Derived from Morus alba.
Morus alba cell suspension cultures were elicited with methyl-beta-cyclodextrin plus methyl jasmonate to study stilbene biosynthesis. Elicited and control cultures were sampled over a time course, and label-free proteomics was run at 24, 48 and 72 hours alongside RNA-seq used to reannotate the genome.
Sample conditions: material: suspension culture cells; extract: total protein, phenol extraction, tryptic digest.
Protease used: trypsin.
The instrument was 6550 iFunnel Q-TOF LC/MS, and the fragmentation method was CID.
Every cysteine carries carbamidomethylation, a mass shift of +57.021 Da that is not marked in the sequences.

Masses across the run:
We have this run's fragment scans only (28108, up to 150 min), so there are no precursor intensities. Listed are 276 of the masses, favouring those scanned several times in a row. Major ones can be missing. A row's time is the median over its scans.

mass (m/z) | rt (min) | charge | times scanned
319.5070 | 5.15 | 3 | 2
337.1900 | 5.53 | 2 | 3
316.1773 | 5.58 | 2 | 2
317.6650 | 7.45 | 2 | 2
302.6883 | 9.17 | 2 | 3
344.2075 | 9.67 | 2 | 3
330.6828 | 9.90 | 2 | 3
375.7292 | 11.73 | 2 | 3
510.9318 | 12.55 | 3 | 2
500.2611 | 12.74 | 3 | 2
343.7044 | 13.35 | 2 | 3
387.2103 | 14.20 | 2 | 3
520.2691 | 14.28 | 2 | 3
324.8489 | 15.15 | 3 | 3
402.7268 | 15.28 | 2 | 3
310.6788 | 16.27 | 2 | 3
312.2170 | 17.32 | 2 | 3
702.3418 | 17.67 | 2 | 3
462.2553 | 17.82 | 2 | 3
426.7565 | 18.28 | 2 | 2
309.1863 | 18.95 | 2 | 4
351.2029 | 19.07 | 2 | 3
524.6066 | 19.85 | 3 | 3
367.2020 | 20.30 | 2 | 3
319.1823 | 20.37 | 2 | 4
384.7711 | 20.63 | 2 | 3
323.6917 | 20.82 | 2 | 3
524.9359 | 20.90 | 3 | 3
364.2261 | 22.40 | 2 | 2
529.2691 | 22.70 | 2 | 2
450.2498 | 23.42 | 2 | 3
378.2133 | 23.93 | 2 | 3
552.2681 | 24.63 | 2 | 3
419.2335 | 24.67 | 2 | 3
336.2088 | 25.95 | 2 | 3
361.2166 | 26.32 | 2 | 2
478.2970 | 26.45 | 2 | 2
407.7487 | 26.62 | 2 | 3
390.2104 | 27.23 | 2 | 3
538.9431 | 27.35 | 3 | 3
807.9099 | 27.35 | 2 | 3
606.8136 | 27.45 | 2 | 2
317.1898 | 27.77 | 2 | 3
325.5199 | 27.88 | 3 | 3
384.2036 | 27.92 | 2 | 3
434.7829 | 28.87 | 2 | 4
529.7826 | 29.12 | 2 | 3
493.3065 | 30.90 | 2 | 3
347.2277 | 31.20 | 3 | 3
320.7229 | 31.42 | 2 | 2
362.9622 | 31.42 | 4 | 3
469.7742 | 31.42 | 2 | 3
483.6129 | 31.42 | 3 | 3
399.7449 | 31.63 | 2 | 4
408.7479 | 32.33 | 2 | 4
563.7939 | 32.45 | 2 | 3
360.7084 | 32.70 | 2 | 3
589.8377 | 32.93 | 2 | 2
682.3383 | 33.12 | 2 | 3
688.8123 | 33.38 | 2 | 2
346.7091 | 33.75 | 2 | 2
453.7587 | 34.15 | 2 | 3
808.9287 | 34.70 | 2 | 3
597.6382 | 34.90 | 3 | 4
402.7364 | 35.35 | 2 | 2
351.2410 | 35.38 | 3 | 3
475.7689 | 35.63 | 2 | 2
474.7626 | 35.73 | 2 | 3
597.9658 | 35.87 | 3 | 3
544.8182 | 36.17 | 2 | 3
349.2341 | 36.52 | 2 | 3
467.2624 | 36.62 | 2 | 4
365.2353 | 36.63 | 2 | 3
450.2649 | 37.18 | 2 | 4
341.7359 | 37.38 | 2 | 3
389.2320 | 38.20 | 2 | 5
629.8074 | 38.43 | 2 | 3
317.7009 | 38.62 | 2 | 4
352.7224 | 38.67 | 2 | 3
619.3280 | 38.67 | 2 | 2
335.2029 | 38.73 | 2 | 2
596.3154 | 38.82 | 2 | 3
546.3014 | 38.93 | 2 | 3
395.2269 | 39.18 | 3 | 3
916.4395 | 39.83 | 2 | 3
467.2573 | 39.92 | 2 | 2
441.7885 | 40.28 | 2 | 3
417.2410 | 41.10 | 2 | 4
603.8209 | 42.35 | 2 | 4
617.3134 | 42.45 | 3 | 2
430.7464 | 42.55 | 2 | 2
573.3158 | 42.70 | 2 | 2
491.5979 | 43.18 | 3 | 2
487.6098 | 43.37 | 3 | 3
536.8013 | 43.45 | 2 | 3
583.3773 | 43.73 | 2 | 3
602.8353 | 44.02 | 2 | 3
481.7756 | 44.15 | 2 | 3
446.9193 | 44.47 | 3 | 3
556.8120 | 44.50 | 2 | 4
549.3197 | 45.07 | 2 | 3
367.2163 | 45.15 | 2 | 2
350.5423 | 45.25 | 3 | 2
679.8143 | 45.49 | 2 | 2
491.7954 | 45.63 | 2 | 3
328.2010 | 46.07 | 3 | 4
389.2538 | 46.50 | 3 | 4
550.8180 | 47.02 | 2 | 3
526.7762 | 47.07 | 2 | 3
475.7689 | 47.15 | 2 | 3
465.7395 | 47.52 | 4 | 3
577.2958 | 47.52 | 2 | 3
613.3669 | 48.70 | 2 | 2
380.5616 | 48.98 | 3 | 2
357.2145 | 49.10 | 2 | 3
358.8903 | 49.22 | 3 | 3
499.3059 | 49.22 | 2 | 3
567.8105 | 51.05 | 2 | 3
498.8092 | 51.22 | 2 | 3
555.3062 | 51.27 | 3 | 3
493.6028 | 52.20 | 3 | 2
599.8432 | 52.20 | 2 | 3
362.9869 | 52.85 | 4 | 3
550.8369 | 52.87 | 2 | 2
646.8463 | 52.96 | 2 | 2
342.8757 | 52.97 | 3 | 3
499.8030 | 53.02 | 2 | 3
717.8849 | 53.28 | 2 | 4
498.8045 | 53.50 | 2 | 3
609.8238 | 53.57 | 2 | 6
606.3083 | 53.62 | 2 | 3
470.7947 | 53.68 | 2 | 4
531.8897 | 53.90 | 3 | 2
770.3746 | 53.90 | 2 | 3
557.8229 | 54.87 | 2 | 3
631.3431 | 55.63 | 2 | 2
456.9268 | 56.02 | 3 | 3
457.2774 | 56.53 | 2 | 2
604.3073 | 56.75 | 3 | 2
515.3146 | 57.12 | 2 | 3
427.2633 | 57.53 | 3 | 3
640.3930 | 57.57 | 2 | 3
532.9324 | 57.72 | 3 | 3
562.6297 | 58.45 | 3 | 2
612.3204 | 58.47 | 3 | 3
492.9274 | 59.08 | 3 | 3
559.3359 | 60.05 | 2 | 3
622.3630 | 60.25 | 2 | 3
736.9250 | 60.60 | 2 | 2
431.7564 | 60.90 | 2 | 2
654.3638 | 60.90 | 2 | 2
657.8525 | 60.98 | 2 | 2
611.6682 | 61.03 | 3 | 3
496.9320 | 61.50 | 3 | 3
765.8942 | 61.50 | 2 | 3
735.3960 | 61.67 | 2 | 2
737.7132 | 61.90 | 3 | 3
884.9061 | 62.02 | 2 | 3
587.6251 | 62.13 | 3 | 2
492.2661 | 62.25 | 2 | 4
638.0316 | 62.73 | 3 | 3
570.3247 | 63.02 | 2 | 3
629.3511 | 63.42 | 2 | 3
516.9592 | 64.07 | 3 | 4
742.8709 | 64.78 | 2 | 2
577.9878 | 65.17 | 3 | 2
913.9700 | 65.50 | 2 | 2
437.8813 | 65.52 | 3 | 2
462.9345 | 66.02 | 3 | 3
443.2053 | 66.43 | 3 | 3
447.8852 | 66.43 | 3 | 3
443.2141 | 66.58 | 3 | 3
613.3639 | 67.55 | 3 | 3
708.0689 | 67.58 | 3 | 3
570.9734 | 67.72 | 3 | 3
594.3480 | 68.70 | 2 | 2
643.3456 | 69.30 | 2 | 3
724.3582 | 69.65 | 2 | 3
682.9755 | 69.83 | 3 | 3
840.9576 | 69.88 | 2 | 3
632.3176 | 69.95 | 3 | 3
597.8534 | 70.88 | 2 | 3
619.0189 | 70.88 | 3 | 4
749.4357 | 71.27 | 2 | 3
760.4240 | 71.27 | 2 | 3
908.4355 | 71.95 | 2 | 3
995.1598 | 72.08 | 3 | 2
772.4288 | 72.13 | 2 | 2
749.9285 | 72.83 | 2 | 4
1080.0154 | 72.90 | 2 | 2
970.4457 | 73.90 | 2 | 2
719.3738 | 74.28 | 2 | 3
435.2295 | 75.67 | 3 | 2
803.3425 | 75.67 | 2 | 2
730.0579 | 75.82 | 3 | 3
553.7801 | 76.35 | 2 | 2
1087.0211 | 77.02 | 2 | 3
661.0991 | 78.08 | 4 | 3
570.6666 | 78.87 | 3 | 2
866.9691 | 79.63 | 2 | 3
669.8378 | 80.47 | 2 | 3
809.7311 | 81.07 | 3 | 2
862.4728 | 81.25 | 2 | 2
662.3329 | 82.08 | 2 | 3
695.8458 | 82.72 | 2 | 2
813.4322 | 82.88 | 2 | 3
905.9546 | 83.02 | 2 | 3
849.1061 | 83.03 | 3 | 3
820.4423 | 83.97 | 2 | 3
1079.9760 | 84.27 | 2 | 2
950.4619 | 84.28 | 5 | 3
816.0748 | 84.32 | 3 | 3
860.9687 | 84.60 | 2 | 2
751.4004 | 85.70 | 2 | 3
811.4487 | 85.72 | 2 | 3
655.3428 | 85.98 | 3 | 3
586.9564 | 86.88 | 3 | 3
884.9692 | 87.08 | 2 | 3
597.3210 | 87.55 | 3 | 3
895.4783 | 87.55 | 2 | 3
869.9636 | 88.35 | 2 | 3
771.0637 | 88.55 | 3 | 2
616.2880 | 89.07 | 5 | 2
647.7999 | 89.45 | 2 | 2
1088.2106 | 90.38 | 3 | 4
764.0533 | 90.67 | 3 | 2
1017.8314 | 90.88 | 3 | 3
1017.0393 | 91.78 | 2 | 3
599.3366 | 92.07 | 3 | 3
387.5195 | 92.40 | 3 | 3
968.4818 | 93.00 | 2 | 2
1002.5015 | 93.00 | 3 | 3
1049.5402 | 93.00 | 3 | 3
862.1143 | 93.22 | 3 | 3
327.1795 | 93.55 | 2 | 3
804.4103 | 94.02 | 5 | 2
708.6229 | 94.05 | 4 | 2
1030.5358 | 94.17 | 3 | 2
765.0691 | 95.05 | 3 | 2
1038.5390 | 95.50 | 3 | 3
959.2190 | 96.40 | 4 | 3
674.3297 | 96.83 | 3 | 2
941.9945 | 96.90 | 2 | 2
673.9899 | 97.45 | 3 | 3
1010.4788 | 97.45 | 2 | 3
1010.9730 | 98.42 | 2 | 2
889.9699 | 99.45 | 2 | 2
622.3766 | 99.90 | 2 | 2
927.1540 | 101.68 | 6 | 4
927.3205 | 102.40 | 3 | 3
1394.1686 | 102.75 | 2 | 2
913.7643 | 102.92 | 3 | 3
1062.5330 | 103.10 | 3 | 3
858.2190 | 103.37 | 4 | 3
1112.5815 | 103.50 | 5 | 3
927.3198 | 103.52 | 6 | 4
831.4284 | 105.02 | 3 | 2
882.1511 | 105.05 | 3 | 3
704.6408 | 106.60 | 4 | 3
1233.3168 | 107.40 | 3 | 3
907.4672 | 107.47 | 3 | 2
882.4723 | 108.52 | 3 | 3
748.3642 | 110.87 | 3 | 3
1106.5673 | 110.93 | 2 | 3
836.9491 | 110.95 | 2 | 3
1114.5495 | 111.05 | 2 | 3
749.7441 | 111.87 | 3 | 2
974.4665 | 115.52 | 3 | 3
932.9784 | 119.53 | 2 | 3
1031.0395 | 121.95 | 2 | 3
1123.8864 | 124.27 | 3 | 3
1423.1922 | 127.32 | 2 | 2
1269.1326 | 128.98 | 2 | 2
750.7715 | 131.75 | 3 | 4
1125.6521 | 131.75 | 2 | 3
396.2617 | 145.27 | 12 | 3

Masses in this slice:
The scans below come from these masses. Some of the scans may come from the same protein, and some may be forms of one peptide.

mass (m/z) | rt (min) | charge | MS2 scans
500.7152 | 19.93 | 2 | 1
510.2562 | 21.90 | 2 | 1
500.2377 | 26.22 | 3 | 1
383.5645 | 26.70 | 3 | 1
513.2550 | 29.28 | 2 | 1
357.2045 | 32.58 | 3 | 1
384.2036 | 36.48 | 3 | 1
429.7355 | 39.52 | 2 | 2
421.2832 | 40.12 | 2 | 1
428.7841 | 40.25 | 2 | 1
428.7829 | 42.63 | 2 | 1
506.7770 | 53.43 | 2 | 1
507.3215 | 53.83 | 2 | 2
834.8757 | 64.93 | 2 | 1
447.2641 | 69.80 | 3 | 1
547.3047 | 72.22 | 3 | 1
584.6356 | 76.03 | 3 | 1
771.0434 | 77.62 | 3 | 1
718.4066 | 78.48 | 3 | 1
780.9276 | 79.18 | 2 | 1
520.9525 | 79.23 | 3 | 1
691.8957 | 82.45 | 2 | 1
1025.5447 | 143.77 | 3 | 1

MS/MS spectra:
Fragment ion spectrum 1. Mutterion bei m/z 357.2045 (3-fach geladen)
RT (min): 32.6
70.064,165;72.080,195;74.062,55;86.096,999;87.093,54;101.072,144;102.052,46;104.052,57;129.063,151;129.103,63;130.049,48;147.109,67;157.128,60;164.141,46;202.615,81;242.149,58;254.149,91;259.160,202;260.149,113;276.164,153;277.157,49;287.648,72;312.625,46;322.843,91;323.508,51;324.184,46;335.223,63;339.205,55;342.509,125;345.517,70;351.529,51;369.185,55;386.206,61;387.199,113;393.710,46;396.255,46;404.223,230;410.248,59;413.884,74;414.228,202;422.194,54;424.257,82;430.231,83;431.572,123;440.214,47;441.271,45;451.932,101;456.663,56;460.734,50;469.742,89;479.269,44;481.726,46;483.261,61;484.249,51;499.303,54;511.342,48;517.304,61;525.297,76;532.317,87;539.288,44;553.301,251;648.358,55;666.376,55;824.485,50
Peptide call: IPVGGELQTR
Estimated confidence: 95%
From: Polygalacturonase inhibitor (L484_028061, W9SWB8, Morus notabilis)
Explained peaks:
* 70.064 = immonium P
* 72.080 = immonium V
* 86.096 = immonium L/I
* 101.072 = immonium Q
* 202.615 = y3++
* 242.149 = int(LQ)
* 254.149 = int(PVG)
* 259.160 = y4++
* 276.164 = y2
* 351.529 = precursor-NH3+++
* 386.206 = y3-H2O
* 387.199 = y3-NH3
* 396.255 = a5
* 404.223 = y3
* 424.257 = b5
* 430.231 = y8++
* 440.214 = int(PVGGE)
* 499.303 = y4-H2O
* 517.304 = y4
* 525.297 = a6
* 553.301 = b6
* 648.358 = b7-H2O
* 666.376 = b7

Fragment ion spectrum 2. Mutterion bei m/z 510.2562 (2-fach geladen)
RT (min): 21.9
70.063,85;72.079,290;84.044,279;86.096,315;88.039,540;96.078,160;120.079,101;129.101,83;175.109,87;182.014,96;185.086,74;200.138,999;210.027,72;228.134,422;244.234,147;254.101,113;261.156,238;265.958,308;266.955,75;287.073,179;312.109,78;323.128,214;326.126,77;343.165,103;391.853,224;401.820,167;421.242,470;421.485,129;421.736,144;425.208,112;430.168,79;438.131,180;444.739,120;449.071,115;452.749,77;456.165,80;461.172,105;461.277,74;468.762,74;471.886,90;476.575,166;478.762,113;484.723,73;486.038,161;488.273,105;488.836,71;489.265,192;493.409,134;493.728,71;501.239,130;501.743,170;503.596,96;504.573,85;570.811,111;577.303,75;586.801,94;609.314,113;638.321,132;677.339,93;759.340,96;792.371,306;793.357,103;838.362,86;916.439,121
Peptide call: NLDTSLDNK
Estimated confidence: 90%
From: Polyadenylate-binding protein (L484_002728, W9QI86, Morus notabilis)
Explained peaks:
* 86.096 = immonium L/I
* 88.039 = immonium D
* 129.101 = y1-H2O
* 200.138 = a2
* 228.134 = b2
* 261.156 = y2
* 343.165 = b3
* 489.265 = y4
* 501.239 = precursor-H2O++
* 501.743 = precursor-NH3++
* 677.339 = y6
* 759.340 = b7
* 792.371 = y7

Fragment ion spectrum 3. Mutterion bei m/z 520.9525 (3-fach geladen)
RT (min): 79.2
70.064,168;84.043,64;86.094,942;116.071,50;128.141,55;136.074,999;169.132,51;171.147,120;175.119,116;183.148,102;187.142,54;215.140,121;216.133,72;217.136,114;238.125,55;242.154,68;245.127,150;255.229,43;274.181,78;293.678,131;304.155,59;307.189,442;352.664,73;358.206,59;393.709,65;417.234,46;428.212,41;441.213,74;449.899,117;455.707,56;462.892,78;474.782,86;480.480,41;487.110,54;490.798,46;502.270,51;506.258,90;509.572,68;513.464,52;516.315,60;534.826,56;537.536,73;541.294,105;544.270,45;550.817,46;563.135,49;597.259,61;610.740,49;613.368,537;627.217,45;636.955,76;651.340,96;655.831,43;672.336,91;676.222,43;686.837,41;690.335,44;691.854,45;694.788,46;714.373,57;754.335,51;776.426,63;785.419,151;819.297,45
Peptide call: LMLGEQLYPLVER
Estimated confidence: 99%
From: Polyadenylate-binding protein (L484_002728, W9QI86, Morus notabilis)
Explained peaks:
* 70.064 = immonium P
* 84.043 = immonium E-H2O
* 86.094 = immonium L/I
* 136.074 = immonium Y
* 175.119 = y1
* 217.136 = a2
* 245.127 = b2
* 307.189 = y5++
* 428.212 = int(LGEQ)
* 516.315 = y4
* 544.270 = b5
* 613.368 = y5
* 672.336 = b6
* 776.426 = y6
* 785.419 = b7

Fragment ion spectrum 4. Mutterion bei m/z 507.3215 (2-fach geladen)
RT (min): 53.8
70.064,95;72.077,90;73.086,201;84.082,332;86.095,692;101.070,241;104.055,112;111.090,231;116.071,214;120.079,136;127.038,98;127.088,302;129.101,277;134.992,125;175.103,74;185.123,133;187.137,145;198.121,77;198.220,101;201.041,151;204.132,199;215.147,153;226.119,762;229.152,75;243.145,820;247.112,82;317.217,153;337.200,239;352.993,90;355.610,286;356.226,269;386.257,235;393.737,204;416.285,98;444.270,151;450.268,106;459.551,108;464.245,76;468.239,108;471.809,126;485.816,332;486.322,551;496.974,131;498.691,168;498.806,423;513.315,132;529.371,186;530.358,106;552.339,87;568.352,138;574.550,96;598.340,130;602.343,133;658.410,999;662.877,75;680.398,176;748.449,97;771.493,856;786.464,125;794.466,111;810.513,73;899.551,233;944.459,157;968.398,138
Peptide call: AK[Carbamyl]IEIVLGK
Estimated confidence: 85%
Alternatives: another sequence or form (prob. 15%)
From: DNA/RNA-binding protein Alba-like domain-containing protein (L484_022390, W9QSY7, Morus notabilis)
Explained peaks:
* 84.082 = immonium K-NH3
* 86.095 = immonium L/I
* 129.101 = y1-H2O
* 204.132 = y2
* 215.147 = a2
* 226.119 = b2-NH3
* 243.145 = b2
* 317.217 = y3
* 356.226 = b3
* 386.257 = y7++
* 416.285 = y4
* 468.239 = b4-NH3
* 471.809 = y8++
* 498.806 = precursor-NH3++
* 529.371 = y5
* 658.410 = y6
* 680.398 = b6-NH3
* 771.493 = y7
* 810.513 = b7

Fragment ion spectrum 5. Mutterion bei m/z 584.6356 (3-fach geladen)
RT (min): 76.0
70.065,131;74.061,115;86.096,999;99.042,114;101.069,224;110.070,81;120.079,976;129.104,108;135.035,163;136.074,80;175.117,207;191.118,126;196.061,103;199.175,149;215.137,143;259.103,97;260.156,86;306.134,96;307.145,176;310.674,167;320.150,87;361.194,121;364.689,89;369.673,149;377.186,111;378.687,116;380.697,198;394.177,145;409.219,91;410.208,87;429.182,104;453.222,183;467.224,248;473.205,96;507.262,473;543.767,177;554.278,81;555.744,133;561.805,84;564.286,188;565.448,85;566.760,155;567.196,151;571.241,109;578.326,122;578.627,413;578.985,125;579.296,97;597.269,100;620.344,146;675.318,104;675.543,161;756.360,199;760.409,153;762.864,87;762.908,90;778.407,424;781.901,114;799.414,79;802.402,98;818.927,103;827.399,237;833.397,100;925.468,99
Peptide call: ALHDTFAAFGTILSCK
Estimated confidence: 99%
From: Polyadenylate-binding protein (L484_002728, W9QI86, Morus notabilis)
Explained peaks:
* 74.061 = y1++
* 86.096 = immonium L/I
* 110.070 = immonium H
* 120.079 = immonium F
* 215.137 = int(TI)
* 307.145 = y2
* 310.674 = y5++
* 361.194 = y6++
* 378.687 = b7++
* 380.697 = y7-H2O++
* 394.177 = y3
* 467.224 = int(LHDT)
* 507.262 = y4
* 578.627 = precursor-H2O+++
* 620.344 = y5
* 756.360 = b7
* 760.409 = y7-H2O
* 778.407 = y7
* 827.399 = b8
* 925.468 = y8

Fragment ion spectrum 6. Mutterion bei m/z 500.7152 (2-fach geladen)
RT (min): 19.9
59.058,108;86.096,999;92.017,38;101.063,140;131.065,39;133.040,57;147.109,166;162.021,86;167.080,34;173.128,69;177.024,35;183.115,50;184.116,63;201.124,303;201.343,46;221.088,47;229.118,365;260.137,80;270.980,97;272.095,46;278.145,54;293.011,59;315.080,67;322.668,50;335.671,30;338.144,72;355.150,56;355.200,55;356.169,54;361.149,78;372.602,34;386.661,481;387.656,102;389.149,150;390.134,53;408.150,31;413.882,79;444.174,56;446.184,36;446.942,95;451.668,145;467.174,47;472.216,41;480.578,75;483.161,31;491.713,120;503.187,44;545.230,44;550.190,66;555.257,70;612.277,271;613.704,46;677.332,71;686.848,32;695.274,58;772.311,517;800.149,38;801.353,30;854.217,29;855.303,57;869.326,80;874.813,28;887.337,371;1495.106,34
Peptide call: LDCGGGYMK
Estimated confidence: 99%
From: Calreticulin (L484_004111, W9RAX3, Morus notabilis)
Explained peaks:
* 86.096 = immonium L/I
* 201.124 = a2
* 229.118 = b2
* 361.149 = a3
* 386.661 = y7++
* 389.149 = b3
* 444.174 = y8++
* 491.713 = precursor-H2O++
* 503.187 = b5
* 555.257 = y5
* 612.277 = y6
* 772.311 = y7
* 869.326 = y8-H2O
* 887.337 = y8

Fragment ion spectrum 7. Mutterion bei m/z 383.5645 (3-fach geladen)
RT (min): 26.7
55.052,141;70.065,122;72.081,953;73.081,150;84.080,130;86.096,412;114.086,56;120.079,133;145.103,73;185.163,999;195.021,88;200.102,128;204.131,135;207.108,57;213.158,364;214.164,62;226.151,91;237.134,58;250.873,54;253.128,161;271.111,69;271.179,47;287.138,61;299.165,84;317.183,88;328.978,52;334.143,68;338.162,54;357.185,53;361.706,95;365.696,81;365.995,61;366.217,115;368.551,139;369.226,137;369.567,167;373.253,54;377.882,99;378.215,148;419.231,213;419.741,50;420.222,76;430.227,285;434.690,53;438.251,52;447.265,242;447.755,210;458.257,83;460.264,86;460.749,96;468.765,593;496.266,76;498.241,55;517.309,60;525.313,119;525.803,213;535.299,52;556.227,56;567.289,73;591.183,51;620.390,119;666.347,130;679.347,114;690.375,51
Peptide call: VLVK[Carbamyl]VHPEGK
Estimated confidence: 90%
From: 26S protease regulatory subunit 8-A-like protein (L484_025637, W9RJE4, Morus notabilis)
Explained peaks:
* 70.065 = immonium P
* 72.081 = immonium V
* 84.080 = immonium K-NH3
* 86.096 = immonium L/I
* 185.163 = a2
* 204.131 = y2
* 207.108 = y4-NH3++
* 213.158 = b2
* 237.134 = int(VH)
* 377.882 = precursor-NH3+++
* 419.231 = y7++
* 430.227 = y4
* 468.765 = y8++
* 525.313 = y9++
* 567.289 = y5
* 666.347 = y6

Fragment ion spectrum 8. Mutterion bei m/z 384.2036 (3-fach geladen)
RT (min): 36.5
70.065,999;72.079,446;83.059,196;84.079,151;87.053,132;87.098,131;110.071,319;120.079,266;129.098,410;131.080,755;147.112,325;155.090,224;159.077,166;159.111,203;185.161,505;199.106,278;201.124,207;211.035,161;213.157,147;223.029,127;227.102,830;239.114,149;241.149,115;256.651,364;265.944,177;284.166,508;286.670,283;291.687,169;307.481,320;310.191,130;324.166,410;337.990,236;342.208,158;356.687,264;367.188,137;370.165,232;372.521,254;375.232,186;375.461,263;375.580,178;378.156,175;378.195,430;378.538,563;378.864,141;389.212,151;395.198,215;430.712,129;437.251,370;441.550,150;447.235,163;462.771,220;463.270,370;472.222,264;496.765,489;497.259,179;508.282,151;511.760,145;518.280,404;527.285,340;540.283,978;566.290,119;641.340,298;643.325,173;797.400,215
Peptide call: ASVHLPFDHK
Estimated confidence: 99%
From: Translocon-associated protein subunit alpha (L484_024954, W9QKE0, Morus notabilis)
Explained peaks:
* 70.065 = immonium P
* 72.079 = immonium V
* 84.079 = immonium K-NH3
* 110.071 = immonium H
* 120.079 = immonium F
* 131.080 = a2
* 147.112 = y1
* 159.077 = b2
* 284.166 = y2
* 324.166 = int(SVH)
* 378.195 = precursor-H2O+++
* 395.198 = b4
* 437.251 = int(SVHL)
* 447.235 = y7++
* 496.765 = y8++
* 508.282 = b5
* 540.283 = y9++
* 643.325 = y5

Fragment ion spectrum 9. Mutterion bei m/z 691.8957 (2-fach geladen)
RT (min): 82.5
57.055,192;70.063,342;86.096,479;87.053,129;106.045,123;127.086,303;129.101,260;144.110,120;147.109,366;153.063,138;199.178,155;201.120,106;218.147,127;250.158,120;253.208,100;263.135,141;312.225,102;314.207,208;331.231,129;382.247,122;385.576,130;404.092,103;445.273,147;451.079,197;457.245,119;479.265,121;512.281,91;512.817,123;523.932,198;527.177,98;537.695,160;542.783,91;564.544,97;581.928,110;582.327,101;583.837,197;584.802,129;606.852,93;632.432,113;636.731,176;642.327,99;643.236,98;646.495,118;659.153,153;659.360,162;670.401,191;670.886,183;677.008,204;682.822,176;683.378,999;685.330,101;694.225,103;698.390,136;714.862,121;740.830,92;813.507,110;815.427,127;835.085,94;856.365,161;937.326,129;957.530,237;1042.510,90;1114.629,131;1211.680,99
Peptide call: K[Carbamyl]PLFFYVNLAK
Estimated confidence: 80%
Alternatives: [Carbamyl]-KPLFFYVNLAK (prob. 10%)
These differ only in where the modification sits.
From: DNA/RNA-binding protein Alba-like domain-containing protein (L484_022390, W9QSY7, Morus notabilis)
Explained peaks, taking the likeliest candidate:
* 70.063 = immonium P
* 86.096 = immonium L/I
* 129.101 = y1-H2O
* 144.110 = a1
* 147.109 = y1
* 201.120 = y2-NH3
* 218.147 = y2
* 314.207 = y3-NH3
* 331.231 = y3
* 382.247 = b3
* 445.273 = y4
* 512.281 = b4-NH3
* 659.360 = b5-NH3
* 683.378 = precursor-NH3++
* 1114.629 = y9
* 1211.680 = y10

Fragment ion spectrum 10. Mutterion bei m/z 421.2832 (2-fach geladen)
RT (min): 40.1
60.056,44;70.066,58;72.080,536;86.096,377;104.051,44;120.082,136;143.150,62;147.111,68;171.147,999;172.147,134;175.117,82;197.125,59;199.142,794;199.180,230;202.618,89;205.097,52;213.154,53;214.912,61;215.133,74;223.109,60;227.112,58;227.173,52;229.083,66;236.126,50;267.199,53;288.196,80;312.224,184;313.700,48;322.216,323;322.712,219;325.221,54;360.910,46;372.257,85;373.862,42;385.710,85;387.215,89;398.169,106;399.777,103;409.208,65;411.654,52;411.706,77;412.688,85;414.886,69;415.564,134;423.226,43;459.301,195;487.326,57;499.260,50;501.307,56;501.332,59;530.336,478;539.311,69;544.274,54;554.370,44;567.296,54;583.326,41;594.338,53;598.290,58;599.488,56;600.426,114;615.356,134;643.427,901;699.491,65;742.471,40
Peptide call: VVIAK[Carbamyl]LR
Estimated confidence: 90%
From: Glutathione S-transferase (L484_021055, W9RBX4, Morus notabilis)
Explained peaks:
* 72.080 = immonium V
* 86.096 = immonium L/I
* 171.147 = a2
* 175.117 = y1
* 199.142 = b2
* 288.196 = y2
* 312.224 = b3
* 313.700 = y5-NH3++
* 322.216 = y5++
* 325.221 = b6-H2O++
* 459.301 = y3
* 530.336 = y4
* 554.370 = b5
* 643.427 = y5

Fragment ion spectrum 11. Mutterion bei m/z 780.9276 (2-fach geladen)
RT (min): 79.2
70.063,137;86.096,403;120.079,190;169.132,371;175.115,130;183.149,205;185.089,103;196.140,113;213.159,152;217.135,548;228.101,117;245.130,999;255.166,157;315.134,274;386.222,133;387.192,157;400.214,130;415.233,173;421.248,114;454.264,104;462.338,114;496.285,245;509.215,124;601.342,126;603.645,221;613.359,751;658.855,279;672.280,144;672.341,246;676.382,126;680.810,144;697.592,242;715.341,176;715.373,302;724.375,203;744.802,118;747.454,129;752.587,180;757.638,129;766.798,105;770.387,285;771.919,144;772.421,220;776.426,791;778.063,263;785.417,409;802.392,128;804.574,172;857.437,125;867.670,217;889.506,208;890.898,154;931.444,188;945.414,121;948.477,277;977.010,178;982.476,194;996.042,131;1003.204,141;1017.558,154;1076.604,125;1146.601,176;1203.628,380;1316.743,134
The same neutral mass as scan 3, at another charge and at about the same time. Shared peaks include scan 3's b2, b6, b7, y1, y5 and y6.
Peptide call: LMLGEQLYPLVER
Estimated confidence: 99%
From: Polyadenylate-binding protein (L484_002728, W9QI86, Morus notabilis)
Explained peaks:
* 70.063 = immonium P
* 86.096 = immonium L/I
* 175.115 = y1
* 213.159 = int(LV)
* 217.135 = a2
* 245.130 = b2
* 415.233 = b4
* 613.359 = y5
* 658.855 = y11++
* 672.341 = b6
* 715.373 = y12-H2O++
* 724.375 = y12++
* 771.919 = precursor-H2O++
* 772.421 = precursor-NH3++
* 776.426 = y6
* 785.417 = b7
* 889.506 = y7
* 931.444 = b8-NH3
* 948.477 = b8
* 1017.558 = y8
* 1146.601 = y9
* 1203.628 = y10

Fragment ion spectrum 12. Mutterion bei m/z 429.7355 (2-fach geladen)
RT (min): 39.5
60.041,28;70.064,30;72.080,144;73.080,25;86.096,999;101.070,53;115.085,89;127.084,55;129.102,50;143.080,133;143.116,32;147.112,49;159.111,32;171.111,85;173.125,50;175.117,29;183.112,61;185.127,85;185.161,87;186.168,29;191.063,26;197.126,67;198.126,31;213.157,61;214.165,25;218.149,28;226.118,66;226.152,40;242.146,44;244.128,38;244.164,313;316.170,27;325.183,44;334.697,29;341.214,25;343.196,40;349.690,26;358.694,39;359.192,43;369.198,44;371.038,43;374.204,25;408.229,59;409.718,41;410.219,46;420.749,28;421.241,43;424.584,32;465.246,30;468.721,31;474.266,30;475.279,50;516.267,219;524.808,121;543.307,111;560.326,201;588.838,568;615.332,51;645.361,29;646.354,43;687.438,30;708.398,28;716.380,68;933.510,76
Peptide call: unassigned

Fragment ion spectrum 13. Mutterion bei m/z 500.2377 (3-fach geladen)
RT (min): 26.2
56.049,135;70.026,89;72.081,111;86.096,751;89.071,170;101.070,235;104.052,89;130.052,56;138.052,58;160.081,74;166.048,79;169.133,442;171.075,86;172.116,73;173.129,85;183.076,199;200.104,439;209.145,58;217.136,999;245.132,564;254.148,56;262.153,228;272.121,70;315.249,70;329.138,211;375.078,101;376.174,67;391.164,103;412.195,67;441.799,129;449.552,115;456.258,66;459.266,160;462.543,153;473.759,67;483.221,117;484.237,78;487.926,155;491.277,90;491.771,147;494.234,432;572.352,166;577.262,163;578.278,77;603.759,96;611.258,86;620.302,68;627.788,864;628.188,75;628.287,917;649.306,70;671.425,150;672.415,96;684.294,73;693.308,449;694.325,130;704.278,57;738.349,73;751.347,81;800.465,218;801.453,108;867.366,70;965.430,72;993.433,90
Peptide call: IMTSTVDMKDDSR
Estimated confidence: 99%
From: DNA/RNA-binding protein Alba-like domain-containing protein (L484_022390, W9QSY7, Morus notabilis)
Explained peaks:
* 72.081 = immonium V
* 86.096 = immonium L/I
* 104.052 = immonium M
* 217.136 = a2
* 245.132 = b2
* 262.153 = y2
* 376.174 = y6++
* 462.543 = y12+++
* 483.221 = y8++
* 494.234 = precursor-H2O+++
* 577.262 = y10++
* 620.302 = y5
* 627.788 = y11++
* 628.287 = y11++ isotope
* 684.294 = y12-H2O++
* 693.308 = y12++
* 751.347 = y6
* 965.430 = y8
Likely interfering peptide: AQEVLGQVR [z=2] - b2 200.104, y4 459.266, y5 572.352, y6 671.425, y7 800.465

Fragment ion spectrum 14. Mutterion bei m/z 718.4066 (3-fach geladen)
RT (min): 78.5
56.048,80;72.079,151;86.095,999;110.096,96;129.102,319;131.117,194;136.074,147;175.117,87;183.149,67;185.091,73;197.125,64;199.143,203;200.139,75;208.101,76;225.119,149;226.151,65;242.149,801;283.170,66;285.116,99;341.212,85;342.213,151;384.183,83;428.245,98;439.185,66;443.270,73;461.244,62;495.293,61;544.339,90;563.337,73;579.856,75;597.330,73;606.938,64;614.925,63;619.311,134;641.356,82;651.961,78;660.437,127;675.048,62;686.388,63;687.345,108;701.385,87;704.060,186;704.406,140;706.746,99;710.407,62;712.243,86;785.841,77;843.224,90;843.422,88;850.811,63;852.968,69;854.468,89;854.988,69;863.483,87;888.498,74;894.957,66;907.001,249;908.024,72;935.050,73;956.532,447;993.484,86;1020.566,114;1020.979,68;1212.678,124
Peptide call: IQVSNTK[Carbamyl]KPLFFYVNLAK
Estimated confidence: 20%
Alternatives: IQVSNTKK[Carbamyl]PLFFYVNLAK (prob. 15%); another sequence or form (prob. 65%)
These differ only in where the modification sits.
From: DNA/RNA-binding protein Alba-like domain-containing protein (L484_022390, W9QSY7, Morus notabilis), if the peptide is right
Explained peaks, taking the likeliest candidate:
* 72.079 = immonium V
* 86.095 = immonium L/I
* 129.102 = y1-H2O
* 136.074 = immonium Y
* 200.139 = y2-H2O
* 225.119 = b2-NH3
* 242.149 = b2
* 341.212 = b3
* 428.245 = b4
* 544.339 = y5
* 641.356 = b11-H2O++
* 854.468 = y7
* 854.988 = b14++
* 863.483 = y14++
* 907.001 = y15++
* 956.532 = y16++
* 1020.566 = y17++

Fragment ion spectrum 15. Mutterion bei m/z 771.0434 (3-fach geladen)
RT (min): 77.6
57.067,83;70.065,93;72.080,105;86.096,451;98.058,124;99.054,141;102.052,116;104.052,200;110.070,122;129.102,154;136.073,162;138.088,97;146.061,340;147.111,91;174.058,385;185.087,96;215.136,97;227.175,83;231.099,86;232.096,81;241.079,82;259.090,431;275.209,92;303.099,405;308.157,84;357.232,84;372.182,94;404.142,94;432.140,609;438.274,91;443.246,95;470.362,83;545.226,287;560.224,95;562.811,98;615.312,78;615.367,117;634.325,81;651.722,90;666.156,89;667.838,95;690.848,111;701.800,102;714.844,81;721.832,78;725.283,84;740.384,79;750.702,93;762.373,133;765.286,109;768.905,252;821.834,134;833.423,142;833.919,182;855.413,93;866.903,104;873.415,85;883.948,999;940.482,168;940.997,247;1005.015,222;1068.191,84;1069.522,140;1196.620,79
Peptide call: [Acetyl]-MEEITEGVNAINIGSGDTYKK
Estimated confidence: 99%
From: DNA/RNA-binding protein Alba-like domain-containing protein (L484_022390, W9QSY7, Morus notabilis)
Explained peaks:
* 72.080 = immonium V
* 86.096 = immonium L/I
* 104.052 = immonium M
* 129.102 = y1-H2O
* 136.073 = immonium Y
* 146.061 = a1
* 147.111 = y1
* 174.058 = b1
* 215.136 = int(IT)
* 241.079 = int(EE-H2O)
* 259.090 = int(EE)
* 275.209 = y2
* 303.099 = b2
* 404.142 = a3
* 432.140 = b3
* 438.274 = y3
* 545.226 = b4
* 690.848 = y13++
* 740.384 = y14++
* 768.905 = y15++
* 833.423 = y16++
* 833.919 = y16++ isotope
* 855.413 = y8
* 883.948 = y17++
* 940.482 = y18++
* 1005.015 = y19++
* 1069.522 = y20++

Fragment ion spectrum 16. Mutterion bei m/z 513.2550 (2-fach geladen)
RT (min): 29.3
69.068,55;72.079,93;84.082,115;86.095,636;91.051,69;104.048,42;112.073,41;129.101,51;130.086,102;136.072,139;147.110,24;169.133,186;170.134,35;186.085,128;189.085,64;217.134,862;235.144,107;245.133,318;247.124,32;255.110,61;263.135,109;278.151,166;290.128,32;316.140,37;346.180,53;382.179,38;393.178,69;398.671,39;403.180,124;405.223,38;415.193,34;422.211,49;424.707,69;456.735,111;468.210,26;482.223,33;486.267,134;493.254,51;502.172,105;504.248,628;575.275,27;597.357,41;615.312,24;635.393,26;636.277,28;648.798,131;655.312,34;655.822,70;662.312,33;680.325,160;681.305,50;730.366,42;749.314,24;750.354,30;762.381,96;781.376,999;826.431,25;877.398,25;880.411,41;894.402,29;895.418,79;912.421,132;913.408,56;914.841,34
Peptide call: IMTSTVDMK
Estimated confidence: 98%
From: DNA/RNA-binding protein Alba-like domain-containing protein (L484_022390, W9QSY7, Morus notabilis)
Explained peaks:
* 72.079 = immonium V
* 84.082 = immonium K-NH3
* 86.095 = immonium L/I
* 129.101 = y1-H2O
* 130.086 = y1-NH3
* 217.134 = a2
* 245.133 = b2
* 278.151 = y2
* 346.180 = b3
* 382.179 = y7-H2O++
* 393.178 = y3
* 403.180 = int(STVD)
* 415.193 = b4-H2O
* 504.248 = precursor-H2O++
* 575.275 = y5-H2O
* 615.312 = b6-H2O
* 662.312 = y6-H2O
* 680.325 = y6
* 781.376 = y7
* 894.402 = y8-H2O
* 912.421 = y8

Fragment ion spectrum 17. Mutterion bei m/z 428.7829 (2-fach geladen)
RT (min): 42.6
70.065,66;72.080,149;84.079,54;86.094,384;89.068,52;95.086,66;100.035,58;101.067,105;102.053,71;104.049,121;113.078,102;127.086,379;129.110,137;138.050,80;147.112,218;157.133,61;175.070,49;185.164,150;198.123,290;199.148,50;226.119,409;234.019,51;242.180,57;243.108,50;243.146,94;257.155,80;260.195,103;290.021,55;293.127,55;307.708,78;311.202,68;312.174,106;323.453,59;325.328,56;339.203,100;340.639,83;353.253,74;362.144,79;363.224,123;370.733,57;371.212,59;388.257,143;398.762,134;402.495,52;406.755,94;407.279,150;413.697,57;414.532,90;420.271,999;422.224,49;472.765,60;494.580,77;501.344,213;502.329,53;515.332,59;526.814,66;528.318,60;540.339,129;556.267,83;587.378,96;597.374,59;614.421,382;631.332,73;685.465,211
Peptide call: K[Carbamyl]ALLQIK
Estimated confidence: 65%
Alternatives: [Carbamyl]-KALLQIK (prob. 25%)
These differ only in where the modification sits.
From: Polygalacturonase inhibitor (L484_028061, W9SWB8, Morus notabilis)
Explained peaks, taking the likeliest candidate:
* 86.094 = immonium L/I
* 147.112 = y1
* 226.119 = b2-NH3
* 243.146 = b2
* 260.195 = y2
* 339.203 = b3-NH3
* 388.257 = y3
* 420.271 = precursor-NH3++
* 501.344 = y4
* 597.374 = b5
* 614.421 = y5
* 685.465 = y6

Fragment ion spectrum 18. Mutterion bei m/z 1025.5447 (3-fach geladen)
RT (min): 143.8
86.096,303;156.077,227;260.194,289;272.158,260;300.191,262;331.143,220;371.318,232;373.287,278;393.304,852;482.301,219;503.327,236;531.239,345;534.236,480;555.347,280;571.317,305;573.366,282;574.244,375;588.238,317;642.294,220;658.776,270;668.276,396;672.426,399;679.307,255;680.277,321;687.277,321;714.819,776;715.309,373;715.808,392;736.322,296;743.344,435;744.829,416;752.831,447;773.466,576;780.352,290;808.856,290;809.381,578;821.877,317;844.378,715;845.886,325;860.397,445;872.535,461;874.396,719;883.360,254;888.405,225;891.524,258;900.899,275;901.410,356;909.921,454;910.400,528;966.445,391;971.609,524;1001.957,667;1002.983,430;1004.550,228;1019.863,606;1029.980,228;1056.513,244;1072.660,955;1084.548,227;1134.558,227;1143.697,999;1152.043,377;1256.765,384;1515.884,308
Peptide call: YM[Oxidation]QQHNEVELSALGMAIATVVTVAEILK
Estimated confidence: 85%
Alternatives: another sequence or form (prob. 15%)
From: DNA/RNA-binding protein Alba-like domain-containing protein (L484_022390, W9QSY7, Morus notabilis)
Explained peaks:
* 86.096 = immonium L/I
* 260.194 = y2
* 272.158 = int(LSA)
* 300.191 = int(TVV)
* 373.287 = y3
* 555.347 = y5-H2O
* 573.366 = y5
* 588.238 = b9++
* 672.426 = y6
* 679.307 = b11-H2O++
* 714.819 = b12-H2O++
* 715.309 = b12-NH3++
* 715.808 = b12-NH3++ isotope
* 773.466 = y7
* 780.352 = b13++
* 808.856 = b14++
* 872.535 = y8
* 874.396 = b15++
* 883.360 = b7-CH4SO
* 900.899 = b16-H2O++
* 901.410 = b16-NH3++
* 909.921 = b16++
* 966.445 = b17++
* 971.609 = y9
* 1001.957 = b18++
* 1019.863 = precursor-NH3+++
* 1072.660 = y10
* 1143.697 = y11
* 1256.765 = y12
* 1515.884 = y15

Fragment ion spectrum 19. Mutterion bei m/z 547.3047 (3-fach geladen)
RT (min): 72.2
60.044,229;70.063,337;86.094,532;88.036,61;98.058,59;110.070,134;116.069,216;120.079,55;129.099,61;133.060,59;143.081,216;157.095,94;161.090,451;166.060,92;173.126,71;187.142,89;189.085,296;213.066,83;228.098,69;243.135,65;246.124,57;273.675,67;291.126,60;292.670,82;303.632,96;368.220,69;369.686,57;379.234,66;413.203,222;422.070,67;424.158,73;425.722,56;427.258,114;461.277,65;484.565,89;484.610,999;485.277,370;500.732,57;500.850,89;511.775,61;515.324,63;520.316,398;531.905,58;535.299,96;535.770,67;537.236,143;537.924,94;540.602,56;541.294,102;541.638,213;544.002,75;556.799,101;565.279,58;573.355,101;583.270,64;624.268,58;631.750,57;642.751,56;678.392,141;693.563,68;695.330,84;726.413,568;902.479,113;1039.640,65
Peptide call: not identified

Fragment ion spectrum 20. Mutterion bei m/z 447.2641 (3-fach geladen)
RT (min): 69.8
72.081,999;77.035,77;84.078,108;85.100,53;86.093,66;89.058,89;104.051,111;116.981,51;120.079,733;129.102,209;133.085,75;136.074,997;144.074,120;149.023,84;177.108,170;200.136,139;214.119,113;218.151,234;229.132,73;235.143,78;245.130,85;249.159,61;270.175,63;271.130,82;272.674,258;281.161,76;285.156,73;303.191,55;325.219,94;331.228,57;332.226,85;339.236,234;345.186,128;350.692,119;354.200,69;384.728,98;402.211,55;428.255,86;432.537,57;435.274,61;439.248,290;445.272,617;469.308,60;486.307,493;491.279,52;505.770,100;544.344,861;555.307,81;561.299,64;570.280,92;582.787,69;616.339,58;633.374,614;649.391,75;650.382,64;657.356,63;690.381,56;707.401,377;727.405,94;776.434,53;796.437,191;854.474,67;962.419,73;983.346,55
Peptide call: KPLFFYVNLAK
Estimated confidence: 99%
From: DNA/RNA-binding protein Alba-like domain-containing protein (L484_022390, W9QSY7, Morus notabilis)
Explained peaks:
* 72.081 = immonium V
* 120.079 = immonium F
* 129.102 = y1-H2O
* 136.074 = immonium Y
* 214.119 = int(VN)
* 218.151 = y2
* 235.143 = b4-NH3++
* 272.674 = y5++
* 331.228 = y3
* 339.236 = b3
* 428.255 = y4-NH3
* 439.248 = b7-H2O++
* 445.272 = y4
* 486.307 = b4
* 544.344 = y5
* 616.339 = b5-NH3
* 633.374 = b5
* 690.381 = y6-NH3
* 707.401 = y6
* 796.437 = b6
* 854.474 = y7

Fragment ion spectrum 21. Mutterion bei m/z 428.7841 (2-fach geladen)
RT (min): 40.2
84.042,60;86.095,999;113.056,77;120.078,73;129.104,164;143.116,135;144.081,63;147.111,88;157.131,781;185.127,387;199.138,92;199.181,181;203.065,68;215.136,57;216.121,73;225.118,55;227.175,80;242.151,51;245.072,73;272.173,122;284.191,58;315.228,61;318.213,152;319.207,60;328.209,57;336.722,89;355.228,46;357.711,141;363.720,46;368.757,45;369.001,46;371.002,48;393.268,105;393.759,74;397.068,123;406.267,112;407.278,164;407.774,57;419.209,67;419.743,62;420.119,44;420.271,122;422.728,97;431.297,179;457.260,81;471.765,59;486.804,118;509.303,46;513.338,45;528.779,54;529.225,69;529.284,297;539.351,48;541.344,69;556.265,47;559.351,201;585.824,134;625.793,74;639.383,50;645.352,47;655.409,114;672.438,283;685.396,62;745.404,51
Peptide call: ALLQIK[Carbamyl]K
Estimated confidence: 90%
From: Polygalacturonase inhibitor (L484_028061, W9SWB8, Morus notabilis)
Explained peaks:
* 86.095 = immonium L/I
* 147.111 = y1
* 157.131 = a2
* 185.127 = b2
* 199.181 = int(LL-CO)
* 227.175 = int(LL)
* 242.151 = int(LQ)
* 318.213 = y2
* 328.209 = y5-NH3++
* 336.722 = y5++
* 393.268 = y6++
* 420.271 = precursor-NH3++
* 431.297 = y3
* 539.351 = b5
* 541.344 = y4-H2O
* 559.351 = y4
* 655.409 = y5-NH3
* 672.438 = y5

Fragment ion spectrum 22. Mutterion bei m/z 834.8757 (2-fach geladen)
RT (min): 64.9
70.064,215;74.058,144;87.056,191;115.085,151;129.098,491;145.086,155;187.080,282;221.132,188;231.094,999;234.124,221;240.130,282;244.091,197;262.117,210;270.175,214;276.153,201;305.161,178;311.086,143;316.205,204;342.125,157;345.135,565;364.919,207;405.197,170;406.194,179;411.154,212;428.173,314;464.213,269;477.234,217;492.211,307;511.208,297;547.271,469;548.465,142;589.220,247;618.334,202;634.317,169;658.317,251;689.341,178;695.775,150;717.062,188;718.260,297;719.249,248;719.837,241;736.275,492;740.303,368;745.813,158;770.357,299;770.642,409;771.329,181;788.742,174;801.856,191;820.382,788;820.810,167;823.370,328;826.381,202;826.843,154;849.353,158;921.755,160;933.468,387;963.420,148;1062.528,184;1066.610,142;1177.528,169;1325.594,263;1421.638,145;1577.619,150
Peptide call: TENFDEIMAAAAEEK
Estimated confidence: 99%
From: a variant or close relative of DNA/RNA-binding protein Alba-like domain-containing protein (L484_022390, W9QSY7, Morus notabilis)
Explained peaks:
* 87.056 = immonium N
* 231.094 = b2
* 276.153 = y2
* 345.135 = b3
* 405.197 = y3
* 464.213 = a4
* 492.211 = b4
* 547.271 = y5
* 589.220 = b5-H2O
* 689.341 = y7
* 718.260 = b6-H2O
* 719.249 = b6-NH3
* 719.837 = y13++
* 736.275 = b6
* 820.382 = y8
* 849.353 = b7
* 933.468 = y9
* 1062.528 = y10
* 1177.528 = y11
* 1421.638 = y13-NH3

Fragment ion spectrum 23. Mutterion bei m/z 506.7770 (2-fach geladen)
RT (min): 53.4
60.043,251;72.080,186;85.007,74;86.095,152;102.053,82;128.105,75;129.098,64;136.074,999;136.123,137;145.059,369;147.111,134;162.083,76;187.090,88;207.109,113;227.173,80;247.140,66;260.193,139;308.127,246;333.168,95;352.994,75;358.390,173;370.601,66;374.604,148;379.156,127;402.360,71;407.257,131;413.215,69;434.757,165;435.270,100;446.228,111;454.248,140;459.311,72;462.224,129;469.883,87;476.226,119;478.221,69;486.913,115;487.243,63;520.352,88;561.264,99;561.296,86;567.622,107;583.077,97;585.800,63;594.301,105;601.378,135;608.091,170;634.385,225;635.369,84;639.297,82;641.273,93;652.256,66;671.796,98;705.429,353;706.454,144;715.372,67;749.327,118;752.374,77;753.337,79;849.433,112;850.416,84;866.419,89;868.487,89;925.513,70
Peptide call: SGYANIFIK
Estimated confidence: 99%
From: Polyadenylate-binding protein (L484_002728, W9QI86, Morus notabilis)
Explained peaks:
* 60.043 = a1
* 86.095 = immonium L/I
* 136.074 = immonium Y
* 145.059 = b2
* 147.111 = y1
* 260.193 = y2
* 308.127 = b3
* 379.156 = b4
* 407.257 = y3
* 434.757 = y7++
* 520.352 = y4
* 634.385 = y5
* 705.429 = y6
* 753.337 = b7
* 866.419 = b8
* 868.487 = y7
* 925.513 = y8

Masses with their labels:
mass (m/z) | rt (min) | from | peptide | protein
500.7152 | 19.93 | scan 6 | LDCGGGYMK | Calreticulin (W9RAX3)
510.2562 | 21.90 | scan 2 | NLDTSLDNK | Polyadenylate-binding protein (W9QI86)
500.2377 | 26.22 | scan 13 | IMTSTVDMKDDSR | DNA/RNA-binding protein Alba-like domain-containing protein (W9QSY7)
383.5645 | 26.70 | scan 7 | VLVK[Carbamyl]VHPEGK | 26S protease regulatory subunit 8-A-like protein (W9RJE4)
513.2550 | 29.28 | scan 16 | IMTSTVDMK | DNA/RNA-binding protein Alba-like domain-containing protein (W9QSY7)
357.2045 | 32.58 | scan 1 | IPVGGELQTR | Polygalacturonase inhibitor (W9SWB8)
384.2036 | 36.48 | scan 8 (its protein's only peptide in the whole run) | ASVHLPFDHK | Translocon-associated protein subunit alpha (W9QKE0) (rests on one peptide)
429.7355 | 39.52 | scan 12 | unknown | -
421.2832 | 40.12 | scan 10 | VVIAK[Carbamyl]LR | Glutathione S-transferase (W9RBX4)
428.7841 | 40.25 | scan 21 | ALLQIK[Carbamyl]K | Polygalacturonase inhibitor (W9SWB8)
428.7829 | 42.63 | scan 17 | K[Carbamyl]ALLQIK (site uncertain) | Polygalacturonase inhibitor (W9SWB8)
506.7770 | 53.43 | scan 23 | SGYANIFIK | Polyadenylate-binding protein (W9QI86)
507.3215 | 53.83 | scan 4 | AK[Carbamyl]IEIVLGK | DNA/RNA-binding protein Alba-like domain-containing protein (W9QSY7)
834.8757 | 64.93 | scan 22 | TENFDEIMAAAAEEK | a variant or close relative of DNA/RNA-binding protein Alba-like domain-containing protein (W9QSY7)
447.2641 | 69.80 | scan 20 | KPLFFYVNLAK | DNA/RNA-binding protein Alba-like domain-containing protein (W9QSY7)
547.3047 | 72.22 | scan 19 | unknown | -
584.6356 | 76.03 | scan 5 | ALHDTFAAFGTILSCK | Polyadenylate-binding protein (W9QI86)
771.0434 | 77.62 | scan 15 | [Acetyl]-MEEITEGVNAINIGSGDTYKK | DNA/RNA-binding protein Alba-like domain-containing protein (W9QSY7)
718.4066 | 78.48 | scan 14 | IQVSNTK[Carbamyl]KPLFFYVNLAK (only a guess) | DNA/RNA-binding protein Alba-like domain-containing protein (W9QSY7), if the peptide is right
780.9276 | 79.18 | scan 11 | LMLGEQLYPLVER | Polyadenylate-binding protein (W9QI86)
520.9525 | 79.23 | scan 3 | LMLGEQLYPLVER | Polyadenylate-binding protein (W9QI86)
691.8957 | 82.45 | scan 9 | K[Carbamyl]PLFFYVNLAK (site uncertain) | DNA/RNA-binding protein Alba-like domain-containing protein (W9QSY7)
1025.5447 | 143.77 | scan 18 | YM[Oxidation]QQHNEVELSALGMAIATVVTVAEILK | DNA/RNA-binding protein Alba-like domain-containing protein (W9QSY7)

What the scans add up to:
- Scans 1, 17 and 21: 3 peptides of Polygalacturonase inhibitor (L484_028061, W9SWB8, Morus notabilis). These scans cover residues 33-40 and 302-311 of its 332 residues.
- Scans 2, 3, 5, 11 and 23: 4 peptides of Polyadenylate-binding protein (L484_002728, W9QI86, Morus notabilis). These scans cover residues 109-142 and 572-584 of its 646 residues.
- Scans 4, 9, 13, 15, 16, 18, 20 and 22: 7 peptides of DNA/RNA-binding protein Alba-like domain-containing protein (L484_022390, W9QSY7, Morus notabilis) or of its close relatives. Scan 14 may belong here too.